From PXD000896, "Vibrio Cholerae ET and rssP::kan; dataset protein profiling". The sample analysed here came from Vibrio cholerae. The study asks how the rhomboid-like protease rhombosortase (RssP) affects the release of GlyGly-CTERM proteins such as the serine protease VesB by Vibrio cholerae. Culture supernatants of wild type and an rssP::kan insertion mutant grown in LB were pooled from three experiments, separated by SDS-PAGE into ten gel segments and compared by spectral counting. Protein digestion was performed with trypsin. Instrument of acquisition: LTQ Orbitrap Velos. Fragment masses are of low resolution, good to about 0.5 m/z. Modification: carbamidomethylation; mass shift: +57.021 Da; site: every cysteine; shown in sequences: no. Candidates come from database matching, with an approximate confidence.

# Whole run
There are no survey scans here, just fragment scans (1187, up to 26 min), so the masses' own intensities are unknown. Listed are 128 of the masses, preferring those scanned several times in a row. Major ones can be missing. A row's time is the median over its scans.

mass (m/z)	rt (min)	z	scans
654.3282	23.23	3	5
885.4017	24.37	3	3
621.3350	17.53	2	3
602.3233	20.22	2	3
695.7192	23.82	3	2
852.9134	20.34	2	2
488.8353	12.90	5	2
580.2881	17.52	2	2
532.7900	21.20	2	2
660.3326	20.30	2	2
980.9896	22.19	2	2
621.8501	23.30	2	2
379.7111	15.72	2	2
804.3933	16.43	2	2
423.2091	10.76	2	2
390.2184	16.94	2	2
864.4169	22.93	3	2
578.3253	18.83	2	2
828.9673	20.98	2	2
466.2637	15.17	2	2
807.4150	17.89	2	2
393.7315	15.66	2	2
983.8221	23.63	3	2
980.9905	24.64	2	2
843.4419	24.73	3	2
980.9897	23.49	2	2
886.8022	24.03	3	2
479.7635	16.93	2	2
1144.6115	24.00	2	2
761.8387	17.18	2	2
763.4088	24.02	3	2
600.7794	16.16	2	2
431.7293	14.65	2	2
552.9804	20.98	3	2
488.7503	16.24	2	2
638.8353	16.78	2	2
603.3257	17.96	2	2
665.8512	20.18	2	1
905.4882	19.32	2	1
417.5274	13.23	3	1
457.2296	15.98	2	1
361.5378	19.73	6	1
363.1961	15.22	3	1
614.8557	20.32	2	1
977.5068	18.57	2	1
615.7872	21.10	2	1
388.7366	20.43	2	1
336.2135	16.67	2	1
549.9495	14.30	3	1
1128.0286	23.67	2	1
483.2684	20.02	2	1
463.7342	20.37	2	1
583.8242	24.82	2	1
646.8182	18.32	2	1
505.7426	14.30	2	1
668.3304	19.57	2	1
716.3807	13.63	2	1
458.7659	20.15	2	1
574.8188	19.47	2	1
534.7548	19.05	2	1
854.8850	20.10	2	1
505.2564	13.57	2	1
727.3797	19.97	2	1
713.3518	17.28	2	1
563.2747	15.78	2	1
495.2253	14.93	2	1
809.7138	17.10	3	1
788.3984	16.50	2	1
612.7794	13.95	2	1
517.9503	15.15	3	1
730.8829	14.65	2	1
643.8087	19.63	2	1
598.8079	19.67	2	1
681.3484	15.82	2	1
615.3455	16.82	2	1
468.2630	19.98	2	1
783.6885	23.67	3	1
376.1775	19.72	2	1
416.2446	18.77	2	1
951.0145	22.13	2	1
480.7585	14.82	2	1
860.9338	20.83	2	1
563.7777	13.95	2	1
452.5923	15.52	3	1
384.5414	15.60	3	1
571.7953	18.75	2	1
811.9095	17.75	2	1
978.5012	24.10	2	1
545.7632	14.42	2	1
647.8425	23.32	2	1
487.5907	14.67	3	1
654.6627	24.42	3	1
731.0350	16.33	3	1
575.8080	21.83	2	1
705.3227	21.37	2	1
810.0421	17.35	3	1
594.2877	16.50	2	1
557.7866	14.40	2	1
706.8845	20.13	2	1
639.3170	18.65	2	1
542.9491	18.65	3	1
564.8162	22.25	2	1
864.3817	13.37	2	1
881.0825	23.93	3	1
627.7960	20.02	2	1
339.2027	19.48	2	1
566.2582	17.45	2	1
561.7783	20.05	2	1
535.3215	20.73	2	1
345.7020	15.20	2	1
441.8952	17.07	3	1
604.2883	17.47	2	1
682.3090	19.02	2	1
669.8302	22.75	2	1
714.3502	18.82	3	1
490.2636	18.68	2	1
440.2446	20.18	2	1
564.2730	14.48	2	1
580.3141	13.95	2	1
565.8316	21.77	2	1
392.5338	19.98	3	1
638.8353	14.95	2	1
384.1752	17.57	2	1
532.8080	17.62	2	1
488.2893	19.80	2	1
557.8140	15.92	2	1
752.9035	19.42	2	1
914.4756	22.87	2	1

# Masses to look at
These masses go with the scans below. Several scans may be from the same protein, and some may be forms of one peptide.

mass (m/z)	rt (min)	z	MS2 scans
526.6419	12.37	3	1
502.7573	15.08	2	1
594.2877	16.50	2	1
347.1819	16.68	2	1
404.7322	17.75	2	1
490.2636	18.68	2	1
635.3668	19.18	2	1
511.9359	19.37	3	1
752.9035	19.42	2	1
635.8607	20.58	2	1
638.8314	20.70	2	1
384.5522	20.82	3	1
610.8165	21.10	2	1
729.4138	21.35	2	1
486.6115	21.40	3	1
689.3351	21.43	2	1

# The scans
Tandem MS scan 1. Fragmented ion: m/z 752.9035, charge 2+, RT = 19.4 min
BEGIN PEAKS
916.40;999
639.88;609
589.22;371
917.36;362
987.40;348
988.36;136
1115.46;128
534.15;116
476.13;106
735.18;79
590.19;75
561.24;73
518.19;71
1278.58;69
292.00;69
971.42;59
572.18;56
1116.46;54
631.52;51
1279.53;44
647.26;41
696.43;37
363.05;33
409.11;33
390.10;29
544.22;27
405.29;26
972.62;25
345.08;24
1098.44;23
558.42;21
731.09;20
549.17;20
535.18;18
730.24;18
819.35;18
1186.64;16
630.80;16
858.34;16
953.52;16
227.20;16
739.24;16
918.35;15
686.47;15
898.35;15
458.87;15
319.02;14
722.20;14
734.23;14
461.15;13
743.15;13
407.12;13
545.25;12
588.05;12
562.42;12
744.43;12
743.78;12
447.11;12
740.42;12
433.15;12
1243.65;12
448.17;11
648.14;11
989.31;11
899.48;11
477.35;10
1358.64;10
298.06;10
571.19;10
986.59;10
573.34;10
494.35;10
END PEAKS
Peak labels: y5 = 534.15; y6 +L = 647.26; y9 +PAT = 916.40; y10 +A = 987.40; y11 +Q = 1115.46; y11^2+ = 558.42; y12 +Y = 1278.58; y12^2+ = 639.88; y13^2+ +L = 696.43; b3 +ILY = 390.10; b4 +Q = 518.19; b5 +A = 589.22; b9 = 971.42; y11-NH3 = 1098.44; b5-NH3 = 572.18; a5 = 561.24; y5 13C = 535.18; b5-NH3 13C = 573.34; b5 13C = 590.19; y6 13C = 648.14; y9 13C = 917.36; b9 13C = 972.62; y10 13C = 988.36; y11 13C = 1116.46; y12 13C = 1279.53
Ranking:
* ILYQAPATLSQGDK (99%)

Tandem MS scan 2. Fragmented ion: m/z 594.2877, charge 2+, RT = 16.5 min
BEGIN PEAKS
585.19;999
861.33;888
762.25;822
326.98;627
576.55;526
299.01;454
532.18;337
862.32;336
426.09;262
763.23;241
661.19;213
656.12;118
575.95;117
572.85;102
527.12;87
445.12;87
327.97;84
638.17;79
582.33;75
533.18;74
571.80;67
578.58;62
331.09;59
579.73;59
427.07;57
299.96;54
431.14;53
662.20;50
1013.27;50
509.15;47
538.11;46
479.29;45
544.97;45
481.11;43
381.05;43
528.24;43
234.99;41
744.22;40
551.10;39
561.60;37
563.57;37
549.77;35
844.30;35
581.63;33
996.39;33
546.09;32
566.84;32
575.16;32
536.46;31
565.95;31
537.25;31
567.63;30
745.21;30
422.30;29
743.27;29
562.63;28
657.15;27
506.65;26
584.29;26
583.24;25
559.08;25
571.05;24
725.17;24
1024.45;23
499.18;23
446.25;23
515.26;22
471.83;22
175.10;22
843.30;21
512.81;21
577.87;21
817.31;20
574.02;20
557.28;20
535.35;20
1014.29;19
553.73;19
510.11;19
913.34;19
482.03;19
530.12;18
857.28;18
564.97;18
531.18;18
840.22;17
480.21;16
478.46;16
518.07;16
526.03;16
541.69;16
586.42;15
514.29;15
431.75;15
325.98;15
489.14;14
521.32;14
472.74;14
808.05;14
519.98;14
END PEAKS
Peak labels: y1 +R = 175.10; y3 +GV = 331.09; y4 +N = 445.12; y5 +S = 532.18; y6 +E = 661.19; y7 +T = 762.25; y8 +V = 861.33; y9 +Y = 1024.45; b2 +YY = 326.98; b3 +V = 426.09; b4 +T = 527.12; b5 +E = 656.12; b6 +S = 743.27; b7 +N = 857.28; b9 +GV = 1013.27; y7-H2O = 744.22; y8-H2O = 843.30; y8-NH3 = 844.30; b4-H2O = 509.15; b5-H2O = 638.17; b6-H2O = 725.17; b9-NH3 = 996.39; a2 = 299.01; a4 = 499.18; prec-H2O^2+ = 585.19; y4 13C = 446.25; b4-H2O 13C = 510.11; y5 13C = 533.18; b5 13C = 657.15; y6 13C = 662.20; y7 13C = 763.23; y8 13C = 862.32; b9 13C = 1014.29
Ranking:
* YYVTESNGVR (99%)

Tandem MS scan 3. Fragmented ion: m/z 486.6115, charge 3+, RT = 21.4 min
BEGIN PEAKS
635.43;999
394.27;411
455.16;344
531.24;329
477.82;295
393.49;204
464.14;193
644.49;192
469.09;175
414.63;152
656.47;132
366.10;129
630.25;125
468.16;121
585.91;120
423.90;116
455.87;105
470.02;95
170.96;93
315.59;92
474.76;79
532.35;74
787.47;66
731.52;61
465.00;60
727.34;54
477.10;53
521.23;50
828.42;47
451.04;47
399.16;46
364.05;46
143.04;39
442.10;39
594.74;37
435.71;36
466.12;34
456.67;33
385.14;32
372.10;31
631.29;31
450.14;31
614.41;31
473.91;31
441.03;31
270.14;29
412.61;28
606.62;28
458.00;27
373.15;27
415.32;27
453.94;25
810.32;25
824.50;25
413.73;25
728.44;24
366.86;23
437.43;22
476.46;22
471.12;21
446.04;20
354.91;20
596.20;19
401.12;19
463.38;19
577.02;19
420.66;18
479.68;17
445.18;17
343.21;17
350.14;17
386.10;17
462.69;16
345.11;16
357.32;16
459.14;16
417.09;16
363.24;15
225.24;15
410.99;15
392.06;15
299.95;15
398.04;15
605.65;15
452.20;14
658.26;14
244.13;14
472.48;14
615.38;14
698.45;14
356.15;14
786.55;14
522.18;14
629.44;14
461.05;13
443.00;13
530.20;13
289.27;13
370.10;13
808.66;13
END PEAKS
Peak labels: y5 = 531.24; y6 +V = 630.25; y6^2+ = 315.59; y7^2+ +T = 366.10; y12^2+ = 594.74; y13^2+ +V = 644.49; b2 +AV = 170.96; b3 +V = 270.14; b4 +E = 399.16; b8 = 727.34; b9 +T = 828.42; b9^2+ = 414.63; b10^2+ +V = 464.14; b14^2+ = 656.47; y12-H2O^2+ = 585.91; y13-H2O^2+ = 635.43; b10-H2O^2+ = 455.16; a2 = 143.04; y5 13C = 532.35; y6 13C = 631.29; b8 13C = 728.44
Ranking:
* AVVEASGLTVGDIVK (99%)

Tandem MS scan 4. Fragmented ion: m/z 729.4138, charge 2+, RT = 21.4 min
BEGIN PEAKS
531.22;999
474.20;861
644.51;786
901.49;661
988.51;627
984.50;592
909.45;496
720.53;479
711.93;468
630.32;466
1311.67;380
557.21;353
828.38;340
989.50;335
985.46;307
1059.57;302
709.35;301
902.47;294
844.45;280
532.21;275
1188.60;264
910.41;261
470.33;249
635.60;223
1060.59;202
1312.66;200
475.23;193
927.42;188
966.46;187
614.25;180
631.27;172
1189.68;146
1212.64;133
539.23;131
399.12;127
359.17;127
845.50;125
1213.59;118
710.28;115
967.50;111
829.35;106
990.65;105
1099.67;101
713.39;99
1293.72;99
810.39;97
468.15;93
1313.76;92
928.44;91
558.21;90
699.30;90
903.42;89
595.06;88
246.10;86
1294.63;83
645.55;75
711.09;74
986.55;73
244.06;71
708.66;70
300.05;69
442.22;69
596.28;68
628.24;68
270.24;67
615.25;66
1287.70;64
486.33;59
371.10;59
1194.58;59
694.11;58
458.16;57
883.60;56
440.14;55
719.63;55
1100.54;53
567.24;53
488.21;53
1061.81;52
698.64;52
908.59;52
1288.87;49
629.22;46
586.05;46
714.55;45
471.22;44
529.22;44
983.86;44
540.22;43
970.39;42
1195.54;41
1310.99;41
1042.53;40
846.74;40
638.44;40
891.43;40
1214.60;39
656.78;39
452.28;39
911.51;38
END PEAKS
The same neutral mass as scan 3, in a different charge state and at about the same time. Recurring here: that scan's b3, b4, b9, y5, y6, y12^2+ and y13^2+.
Peak labels: y2 +VK = 246.10; y3 +I = 359.17; y4 +D = 474.20; y5 +G = 531.22; y6 +V = 630.32; y8 +LT = 844.45; y9 +G = 901.49; y10 +S = 988.51; y11 +A = 1059.57; y12 +E = 1188.60; y12^2+ = 595.06; y13 +V = 1287.70; y13^2+ = 644.51; b3 +AVV = 270.24; b4 +E = 399.12; b5 +A = 470.33; b6 +S = 557.21; b7 +G = 614.25; b9 +LT = 828.38; b10 +V = 927.42; b11 +G = 984.50; b13 +DI = 1212.64; b14 +V = 1311.67; y7-H2O = 713.39; y11-NH3 = 1042.53; b5-H2O = 452.28; b6-H2O = 539.23; b8-H2O = 709.35; b9-H2O = 810.39; b10-H2O = 909.45; b11-H2O = 966.46; b13-H2O = 1194.58; b14-H2O = 1293.72; a4 = 371.10; a5 = 442.22; a6 = 529.22; a8 = 699.30; prec-H2O^2+ = 720.53; b5 13C = 471.22; y4 13C = 475.23; y5 13C = 532.21; b6 13C = 558.21; b7 13C = 615.25; y6 13C = 631.27; b8-H2O 13C = 710.28; y7-H2O 13C = 714.55; b9 13C = 829.35; y8 13C = 845.50; y9 13C = 902.47; b10-H2O 13C = 910.41; b10 13C = 928.44; b11-H2O 13C = 967.50; b11 13C = 985.46; y10 13C = 989.50; y11 13C = 1060.59; y12 13C = 1189.68; b13-H2O 13C = 1195.54; b13 13C = 1213.59; y13 13C = 1288.87; b14-H2O 13C = 1294.63; b14 13C = 1312.66
Ranking:
* AVVEASGLTVGDIVK (99%)

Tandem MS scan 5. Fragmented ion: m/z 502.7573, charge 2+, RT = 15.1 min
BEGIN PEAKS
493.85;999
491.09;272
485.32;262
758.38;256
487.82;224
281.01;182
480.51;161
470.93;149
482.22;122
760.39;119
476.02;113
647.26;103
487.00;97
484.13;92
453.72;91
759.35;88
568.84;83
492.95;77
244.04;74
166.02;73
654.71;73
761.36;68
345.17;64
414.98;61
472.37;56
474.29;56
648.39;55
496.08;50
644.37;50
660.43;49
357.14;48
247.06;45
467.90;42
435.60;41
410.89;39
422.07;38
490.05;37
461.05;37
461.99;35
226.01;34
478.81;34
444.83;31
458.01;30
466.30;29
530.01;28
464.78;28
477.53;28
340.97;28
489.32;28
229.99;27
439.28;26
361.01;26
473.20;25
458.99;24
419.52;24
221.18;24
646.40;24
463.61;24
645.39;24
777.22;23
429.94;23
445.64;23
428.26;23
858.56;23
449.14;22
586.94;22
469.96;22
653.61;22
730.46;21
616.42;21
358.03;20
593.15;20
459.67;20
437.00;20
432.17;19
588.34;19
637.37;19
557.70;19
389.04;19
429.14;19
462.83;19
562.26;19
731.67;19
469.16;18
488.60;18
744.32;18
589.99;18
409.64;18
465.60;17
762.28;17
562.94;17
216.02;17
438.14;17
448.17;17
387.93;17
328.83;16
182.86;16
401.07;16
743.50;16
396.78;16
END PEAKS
Peak labels: y2 +PK = 244.04; y3 +T = 345.17; y4 +E = 474.29; y6 +GL = 644.37; y7 +N = 758.38; y8^2+ +M[Oxidation] = 453.72; b2 +VM[Oxidation] = 247.06; b3 +N = 361.01; prec-H2O^2+ = 493.85; y6 13C = 645.39; y7 13C = 759.35
Ranking:
* VM[Oxidation]NGLETPK (99%)

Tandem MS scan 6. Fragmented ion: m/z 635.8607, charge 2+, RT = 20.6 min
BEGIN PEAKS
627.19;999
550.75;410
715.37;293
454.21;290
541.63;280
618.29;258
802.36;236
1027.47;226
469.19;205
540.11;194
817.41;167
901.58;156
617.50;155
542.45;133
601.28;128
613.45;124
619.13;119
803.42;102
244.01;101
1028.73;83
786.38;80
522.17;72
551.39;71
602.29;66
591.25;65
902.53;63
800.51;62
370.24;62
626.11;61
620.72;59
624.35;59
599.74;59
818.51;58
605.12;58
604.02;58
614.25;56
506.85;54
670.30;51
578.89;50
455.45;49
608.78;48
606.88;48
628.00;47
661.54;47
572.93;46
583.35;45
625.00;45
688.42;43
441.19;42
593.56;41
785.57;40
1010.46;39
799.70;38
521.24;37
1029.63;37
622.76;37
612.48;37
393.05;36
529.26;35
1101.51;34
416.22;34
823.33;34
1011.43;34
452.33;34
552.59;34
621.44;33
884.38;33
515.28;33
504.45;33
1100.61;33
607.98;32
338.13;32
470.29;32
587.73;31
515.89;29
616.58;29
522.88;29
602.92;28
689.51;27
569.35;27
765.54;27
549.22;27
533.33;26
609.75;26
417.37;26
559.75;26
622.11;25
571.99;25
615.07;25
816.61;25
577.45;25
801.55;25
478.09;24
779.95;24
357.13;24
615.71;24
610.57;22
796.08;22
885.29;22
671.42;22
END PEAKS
Peak labels: y2 +PK = 244.01; y3 +L = 357.13; y4 +P = 454.21; y5 +F = 601.28; y6 +S = 688.42; y7 +N = 802.36; y8 +V = 901.58; y10 +AQ = 1100.61; y10^2+ = 550.75; b5 = 469.19; b8 +NSF = 817.41; b10 +PL = 1027.47; y8-NH3 = 884.38; b10-NH3 = 1010.46; a5 = 441.19; prec-H2O^2+ = 627.19; b5 13C = 470.29; y5 13C = 602.29; y7 13C = 803.42; b8 13C = 818.51; y8-NH3 13C = 885.29; y8 13C = 902.53
Ranking:
* AVAQVNSFPLPK (99%)

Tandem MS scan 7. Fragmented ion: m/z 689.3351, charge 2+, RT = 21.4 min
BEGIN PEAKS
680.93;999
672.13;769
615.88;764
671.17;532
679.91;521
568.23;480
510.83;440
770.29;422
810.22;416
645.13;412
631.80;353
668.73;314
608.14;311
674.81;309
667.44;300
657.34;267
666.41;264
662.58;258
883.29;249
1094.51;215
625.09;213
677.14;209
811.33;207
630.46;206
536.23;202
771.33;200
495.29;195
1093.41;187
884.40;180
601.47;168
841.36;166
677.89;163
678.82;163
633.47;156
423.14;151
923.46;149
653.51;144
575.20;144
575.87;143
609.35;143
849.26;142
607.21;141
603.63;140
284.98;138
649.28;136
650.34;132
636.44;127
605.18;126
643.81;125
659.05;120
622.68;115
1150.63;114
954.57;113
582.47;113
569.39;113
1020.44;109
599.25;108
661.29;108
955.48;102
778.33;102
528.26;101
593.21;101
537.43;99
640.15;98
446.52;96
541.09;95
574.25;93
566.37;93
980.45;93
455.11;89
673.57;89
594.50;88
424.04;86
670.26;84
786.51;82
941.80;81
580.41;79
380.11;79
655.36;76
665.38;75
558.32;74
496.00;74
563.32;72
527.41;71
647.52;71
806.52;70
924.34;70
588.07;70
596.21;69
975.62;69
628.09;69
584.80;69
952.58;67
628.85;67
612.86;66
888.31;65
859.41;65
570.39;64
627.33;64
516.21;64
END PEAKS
Peak labels: y2 +HE = 284.98; y4 +GL = 455.11; y5 +L = 568.23; y7 +SD = 770.29; y8 +L = 883.29; y9 +H = 1020.44; y9^2+ = 510.83; y10^2+ +E = 575.20; y11^2+ +L = 631.80; b5 = 608.14; b7 +SD = 810.22; b8 +L = 923.46; b9 +G = 980.45; b10 +L = 1093.41; b11^2+ +H = 615.88; y3-H2O = 380.11; b6-H2O = 677.14; prec-H2O^2+ = 679.91; y5 13C = 569.39; y7 13C = 771.33; b7 13C = 811.33; y8 13C = 884.40; b8 13C = 924.34
Ranking:
* DLEHLSDLGLHE (99%)

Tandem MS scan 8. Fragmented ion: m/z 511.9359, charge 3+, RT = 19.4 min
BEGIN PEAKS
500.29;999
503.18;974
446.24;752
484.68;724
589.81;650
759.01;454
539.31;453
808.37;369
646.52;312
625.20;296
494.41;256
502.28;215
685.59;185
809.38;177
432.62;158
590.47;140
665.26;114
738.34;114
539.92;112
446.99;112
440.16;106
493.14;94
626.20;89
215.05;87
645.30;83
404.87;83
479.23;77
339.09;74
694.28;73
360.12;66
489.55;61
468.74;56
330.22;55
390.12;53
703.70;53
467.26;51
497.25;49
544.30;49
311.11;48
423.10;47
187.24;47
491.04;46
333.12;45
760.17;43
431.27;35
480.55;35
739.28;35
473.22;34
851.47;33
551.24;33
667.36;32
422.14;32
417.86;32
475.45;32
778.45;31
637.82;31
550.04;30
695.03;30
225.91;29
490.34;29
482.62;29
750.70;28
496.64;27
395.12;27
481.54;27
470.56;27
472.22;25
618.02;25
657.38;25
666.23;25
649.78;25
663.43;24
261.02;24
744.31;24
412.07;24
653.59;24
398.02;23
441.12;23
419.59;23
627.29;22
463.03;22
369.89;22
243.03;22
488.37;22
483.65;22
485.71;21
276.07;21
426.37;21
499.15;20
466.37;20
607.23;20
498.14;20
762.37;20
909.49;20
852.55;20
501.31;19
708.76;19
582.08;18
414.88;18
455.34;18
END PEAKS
Peak labels: y4 = 551.24; y5 +N = 665.26; y6 +L = 778.45; y7^2+ +L = 446.24; y9^2+ +AD = 539.31; y10^2+ +T = 589.81; y11^2+ +L = 646.52; b2 +QN = 243.03; b4-NH3 = 440.16; b6-H2O = 625.20; b7-H2O = 738.34; b12-H2O^2+ = 685.59; a2 = 215.05; b4-NH3 13C = 441.12; b6-H2O 13C = 626.20; y5 13C = 666.23; b7-H2O 13C = 739.28
Ranking:
* QNLTADLLNM[Oxidation]KEK (99%)

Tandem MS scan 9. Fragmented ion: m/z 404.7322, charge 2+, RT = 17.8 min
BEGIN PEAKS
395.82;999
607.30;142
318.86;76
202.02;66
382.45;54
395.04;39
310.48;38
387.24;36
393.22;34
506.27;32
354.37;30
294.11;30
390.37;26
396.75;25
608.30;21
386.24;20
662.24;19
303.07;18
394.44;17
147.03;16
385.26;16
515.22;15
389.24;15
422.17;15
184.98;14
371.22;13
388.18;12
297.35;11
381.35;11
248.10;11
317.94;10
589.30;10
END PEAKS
Peak labels: y2 +FK = 294.11; y3 +V = 393.22; y4 +I = 506.27; y5 +T = 607.30; b2 +SN = 202.02; prec-H2O^2+ = 395.82; y5 13C = 608.30
Ranking:
* SNTIVFK (95%)

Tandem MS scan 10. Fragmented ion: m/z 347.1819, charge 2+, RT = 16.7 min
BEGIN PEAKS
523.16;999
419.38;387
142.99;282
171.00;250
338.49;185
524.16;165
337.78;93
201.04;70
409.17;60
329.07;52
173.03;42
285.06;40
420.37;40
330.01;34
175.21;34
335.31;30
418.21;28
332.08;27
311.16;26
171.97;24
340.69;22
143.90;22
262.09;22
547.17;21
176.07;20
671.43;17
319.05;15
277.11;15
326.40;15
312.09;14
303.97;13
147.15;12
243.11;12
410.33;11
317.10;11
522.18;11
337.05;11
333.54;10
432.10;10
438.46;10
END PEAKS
Peak labels: no ion series assigned
Ranking: not identified

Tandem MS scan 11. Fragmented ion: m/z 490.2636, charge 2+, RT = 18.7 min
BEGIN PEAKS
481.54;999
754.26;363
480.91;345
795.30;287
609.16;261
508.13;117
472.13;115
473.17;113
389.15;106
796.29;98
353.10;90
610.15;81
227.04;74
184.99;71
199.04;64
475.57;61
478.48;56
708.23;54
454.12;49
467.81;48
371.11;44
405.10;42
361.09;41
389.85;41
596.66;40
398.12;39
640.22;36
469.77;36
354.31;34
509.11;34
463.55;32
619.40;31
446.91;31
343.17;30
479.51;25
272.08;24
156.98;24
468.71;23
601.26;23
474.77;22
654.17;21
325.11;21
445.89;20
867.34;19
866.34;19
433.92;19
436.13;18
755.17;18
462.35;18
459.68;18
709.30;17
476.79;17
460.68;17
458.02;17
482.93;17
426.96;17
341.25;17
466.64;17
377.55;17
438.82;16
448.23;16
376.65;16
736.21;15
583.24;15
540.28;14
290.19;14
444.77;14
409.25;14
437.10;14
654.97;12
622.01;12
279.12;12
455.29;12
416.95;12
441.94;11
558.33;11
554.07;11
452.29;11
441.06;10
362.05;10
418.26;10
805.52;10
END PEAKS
Peak labels: y3 +ADR = 361.09; y4 +F = 508.13; y5 +T = 609.16; y6 +V = 708.23; y7 +S = 795.30; y7^2+ = 398.12; b2 +LA = 184.99; b3 +S = 272.08; b4 +V = 371.11; b5 +T = 472.13; y7-H2O^2+ = 389.15; b4-H2O = 353.10; b5-H2O = 454.12; b6-H2O = 601.26; prec-H2O^2+ = 481.54; y3 13C = 362.05; b5-H2O 13C = 455.29; y4 13C = 509.11; y5 13C = 610.15; y6 13C = 709.30; y7 13C = 796.29
Ranking:
* LASVTFADR (99%)

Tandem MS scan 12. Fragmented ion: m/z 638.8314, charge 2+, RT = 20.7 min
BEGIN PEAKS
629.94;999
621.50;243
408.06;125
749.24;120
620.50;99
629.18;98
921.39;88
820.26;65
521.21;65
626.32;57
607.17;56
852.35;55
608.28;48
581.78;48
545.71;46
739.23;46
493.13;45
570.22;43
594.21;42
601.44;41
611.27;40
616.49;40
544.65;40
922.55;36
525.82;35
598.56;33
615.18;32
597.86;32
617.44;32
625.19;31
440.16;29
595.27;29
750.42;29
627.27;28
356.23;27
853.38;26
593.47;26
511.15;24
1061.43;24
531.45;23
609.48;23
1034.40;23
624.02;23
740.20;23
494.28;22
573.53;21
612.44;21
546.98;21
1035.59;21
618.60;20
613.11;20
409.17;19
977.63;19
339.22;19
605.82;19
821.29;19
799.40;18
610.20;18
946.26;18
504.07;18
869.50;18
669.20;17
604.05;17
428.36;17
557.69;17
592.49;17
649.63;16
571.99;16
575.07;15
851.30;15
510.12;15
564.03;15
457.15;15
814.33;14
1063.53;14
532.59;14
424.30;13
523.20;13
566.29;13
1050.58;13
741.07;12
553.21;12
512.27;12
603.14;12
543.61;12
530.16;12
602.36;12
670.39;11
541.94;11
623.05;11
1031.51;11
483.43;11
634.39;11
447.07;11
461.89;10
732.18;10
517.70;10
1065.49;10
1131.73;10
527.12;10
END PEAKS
Peak labels: y3 +NM[Oxidation]K = 408.06; y4 +L = 521.21; y6 +DL = 749.24; y7 +A = 820.26; y8 +T = 921.39; y9 +L = 1034.40; b3 +QNL = 356.23; b4-NH3 = 440.16; b5-NH3 = 511.15; b6-H2O = 625.19; b7-NH3 = 739.23; b8-NH3 = 852.35; a6 = 615.18; prec-H2O^2+ = 629.94; y3 13C = 409.17; b7-NH3 13C = 740.20; y6 13C = 750.42; y7 13C = 821.29; b8-NH3 13C = 853.38; y8 13C = 922.55
Ranking:
* QNLTADLLNM[Oxidation]K (99%)

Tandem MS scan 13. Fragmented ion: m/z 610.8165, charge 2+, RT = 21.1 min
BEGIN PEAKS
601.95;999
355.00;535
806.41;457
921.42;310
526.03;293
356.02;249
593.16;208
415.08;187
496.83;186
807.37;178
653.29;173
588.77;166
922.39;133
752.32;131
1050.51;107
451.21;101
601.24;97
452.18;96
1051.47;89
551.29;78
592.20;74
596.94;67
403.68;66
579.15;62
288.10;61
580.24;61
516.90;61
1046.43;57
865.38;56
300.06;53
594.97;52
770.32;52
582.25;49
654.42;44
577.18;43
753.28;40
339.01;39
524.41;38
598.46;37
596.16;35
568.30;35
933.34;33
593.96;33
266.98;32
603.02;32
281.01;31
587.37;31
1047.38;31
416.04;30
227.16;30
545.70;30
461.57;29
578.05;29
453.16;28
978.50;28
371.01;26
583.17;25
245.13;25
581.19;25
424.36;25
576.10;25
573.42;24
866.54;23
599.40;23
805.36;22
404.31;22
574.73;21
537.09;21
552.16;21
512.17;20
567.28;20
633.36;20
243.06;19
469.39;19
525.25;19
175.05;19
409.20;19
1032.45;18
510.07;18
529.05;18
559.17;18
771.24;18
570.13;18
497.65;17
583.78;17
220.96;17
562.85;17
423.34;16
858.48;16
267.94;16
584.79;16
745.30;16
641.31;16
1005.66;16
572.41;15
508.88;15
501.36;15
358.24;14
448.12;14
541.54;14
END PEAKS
Peak labels: y4 = 524.41; y5 +E = 653.29; y6 +V = 752.32; y7 +L = 865.38; y8 +L = 978.50; b5 = 568.30; b9 = 1046.43; b3-NH3 = 339.01; b4-H2O = 451.21; b5-NH3 = 551.29; prec-H2O^2+ = 601.95; b5-NH3 13C = 552.16; y5 13C = 654.42; y6 13C = 753.28; y7 13C = 866.54; b9 13C = 1047.38
Ranking:
* QNLLVEDSFR (99%)

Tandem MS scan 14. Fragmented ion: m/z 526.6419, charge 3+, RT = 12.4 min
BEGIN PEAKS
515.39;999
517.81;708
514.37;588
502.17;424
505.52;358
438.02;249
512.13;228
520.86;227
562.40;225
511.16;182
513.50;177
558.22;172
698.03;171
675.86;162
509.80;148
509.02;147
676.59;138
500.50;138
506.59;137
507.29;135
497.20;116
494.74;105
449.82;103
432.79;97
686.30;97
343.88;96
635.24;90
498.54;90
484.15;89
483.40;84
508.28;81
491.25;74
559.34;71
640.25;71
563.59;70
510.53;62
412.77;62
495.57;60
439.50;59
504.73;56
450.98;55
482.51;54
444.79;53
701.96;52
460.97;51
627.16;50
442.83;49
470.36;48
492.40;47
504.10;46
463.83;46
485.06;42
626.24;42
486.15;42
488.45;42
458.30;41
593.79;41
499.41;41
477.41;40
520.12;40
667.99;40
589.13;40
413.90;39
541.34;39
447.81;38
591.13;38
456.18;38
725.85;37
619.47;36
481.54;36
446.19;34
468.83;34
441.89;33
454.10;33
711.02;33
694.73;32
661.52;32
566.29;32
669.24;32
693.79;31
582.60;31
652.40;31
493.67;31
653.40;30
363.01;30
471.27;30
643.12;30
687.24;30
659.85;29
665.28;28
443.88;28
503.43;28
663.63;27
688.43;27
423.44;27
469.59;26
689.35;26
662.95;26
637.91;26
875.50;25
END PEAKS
Peak labels: y5 = 558.22; y6 +K = 686.30; y6^2+ = 343.88; y8^2+ +PD = 449.82; y10^2+ +PK = 562.40; y12^2+ +VK = 675.86; y13^3+ +V = 484.15; b9^2+ = 511.16; prec-H2O^3+ = 520.86; y6 13C = 687.24
Ranking:
* QVVKPKPDKPNTAR (99%)

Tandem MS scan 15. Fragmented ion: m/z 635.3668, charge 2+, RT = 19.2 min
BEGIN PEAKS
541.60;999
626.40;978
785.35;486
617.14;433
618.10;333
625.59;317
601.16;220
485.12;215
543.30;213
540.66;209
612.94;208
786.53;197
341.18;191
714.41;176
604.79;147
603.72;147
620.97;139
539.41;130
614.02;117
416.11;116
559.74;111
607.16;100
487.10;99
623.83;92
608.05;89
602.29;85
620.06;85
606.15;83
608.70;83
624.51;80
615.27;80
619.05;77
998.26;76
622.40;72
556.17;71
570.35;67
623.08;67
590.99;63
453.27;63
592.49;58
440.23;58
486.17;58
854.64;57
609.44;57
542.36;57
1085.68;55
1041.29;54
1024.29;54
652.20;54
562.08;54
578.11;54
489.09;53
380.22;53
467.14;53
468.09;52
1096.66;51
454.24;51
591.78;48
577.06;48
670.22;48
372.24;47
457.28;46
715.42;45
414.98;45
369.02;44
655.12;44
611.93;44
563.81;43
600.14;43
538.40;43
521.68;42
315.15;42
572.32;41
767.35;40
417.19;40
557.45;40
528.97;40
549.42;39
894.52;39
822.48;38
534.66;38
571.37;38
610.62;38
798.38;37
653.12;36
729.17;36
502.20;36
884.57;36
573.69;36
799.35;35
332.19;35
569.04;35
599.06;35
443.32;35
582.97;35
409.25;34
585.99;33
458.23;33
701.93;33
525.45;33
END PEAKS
Peak labels: y3 +QLR = 416.11; y4 +A = 487.10; y5 +N = 601.16; y6 +L = 714.41; y7 +A = 785.35; y10^2+ +SNV = 543.30; b5 = 485.12; b6 +A = 556.17; b4-NH3 = 369.02; b5-H2O = 467.14; b7-NH3 = 652.20; prec-H2O^2+ = 626.40; y3 13C = 417.19; b5 13C = 486.17; y5 13C = 602.29; y6 13C = 715.42; y7 13C = 786.53
Ranking:
* IASNVALNAQLR (99%)

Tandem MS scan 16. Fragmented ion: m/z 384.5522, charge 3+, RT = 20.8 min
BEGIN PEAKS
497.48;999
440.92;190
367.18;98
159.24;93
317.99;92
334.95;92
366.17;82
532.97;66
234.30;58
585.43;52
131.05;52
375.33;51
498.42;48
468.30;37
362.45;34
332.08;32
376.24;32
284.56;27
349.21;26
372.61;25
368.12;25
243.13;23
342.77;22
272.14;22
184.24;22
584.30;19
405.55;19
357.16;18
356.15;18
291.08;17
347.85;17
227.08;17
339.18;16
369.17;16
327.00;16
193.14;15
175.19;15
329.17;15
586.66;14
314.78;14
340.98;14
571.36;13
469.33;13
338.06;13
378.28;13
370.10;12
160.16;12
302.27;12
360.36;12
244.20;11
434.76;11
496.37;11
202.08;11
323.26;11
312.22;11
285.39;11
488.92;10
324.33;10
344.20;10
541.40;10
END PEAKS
Peak labels: y4 = 468.30; y8^2+ = 440.92; y9^2+ +L = 497.48; y10^2+ +A = 532.97; b2 +SA = 159.24; b3 +L = 272.14; b7^2+ = 342.77; a2 = 131.05; y4 13C = 469.33
Ranking:
* SALADLLSHPK (99%)

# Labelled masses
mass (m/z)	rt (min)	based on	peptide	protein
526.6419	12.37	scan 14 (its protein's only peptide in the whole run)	QVVKPKPDKPNTAR	Uncharacterized protein (A0A543Y7R8) (rests on one peptide)
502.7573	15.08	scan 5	VM[Oxidation]NGLETPK	Serine protease (A0A395U947)
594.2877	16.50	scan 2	YYVTESNGVR	Serine protease (A0A395U947)
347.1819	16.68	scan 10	no label	-
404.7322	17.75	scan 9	SNTIVFK	rplW
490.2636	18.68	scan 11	LASVTFADR	Iron-regulated protein A (A0A656AB09)
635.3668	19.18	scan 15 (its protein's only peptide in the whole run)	IASNVALNAQLR	Porin family protein (A0A5C9STF8) (rests on one peptide)
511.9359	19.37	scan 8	QNLTADLLNM[Oxidation]KEK	rtxA
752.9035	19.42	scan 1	ILYQAPATLSQGDK	PilZ domain-containing protein (A0A2V4PBN9)
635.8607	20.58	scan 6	AVAQVNSFPLPK	Protein TolA (A0A395TIF3)
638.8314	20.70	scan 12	QNLTADLLNM[Oxidation]K	rtxA
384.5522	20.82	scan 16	SALADLLSHPK	Iron-regulated protein A (A0A656AB09)
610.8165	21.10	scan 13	QNLLVEDSFR	Protein TolA (A0A395TIF3)
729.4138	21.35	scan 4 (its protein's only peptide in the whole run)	AVVEASGLTVGDIVK	RidA family protein (A0A544H541) (rests on one peptide)
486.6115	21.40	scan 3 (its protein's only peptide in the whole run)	AVVEASGLTVGDIVK	RidA family protein (A0A544H541) (rests on one peptide)
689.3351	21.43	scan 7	DLEHLSDLGLHE	PilZ domain-containing protein (A0A2V4PBN9)

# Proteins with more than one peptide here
- Scans 1 and 7: 2 peptides of PilZ domain-containing protein (D6U24_14945, A0A2V4PBN9). These scans cover residues 30-43 and 132-143 of its 143 residues.
- Scans 2 and 5: 2 peptides of Serine protease (BC353_05950, A0A395U947). These scans cover residues 270-288 of its 330 residues.
- Scans 6 and 13: 2 peptides of Protein TolA (BC353_03240, A0A395TIF3). These scans cover residues 279-288 and 326-337 of its 356 residues.
- Scans 8 and 12: 2 peptides of Multifunctional-autoprocessing repeats-in-toxin (rtxA, Q9KS12). These scans cover residues 4166-4178 of its 4558 residues.
- Scans 11 and 16: 2 peptides of Iron-regulated protein A (ERS013200_02845, A0A656AB09). These scans cover residues 127-135 and 148-158 of its 180 residues.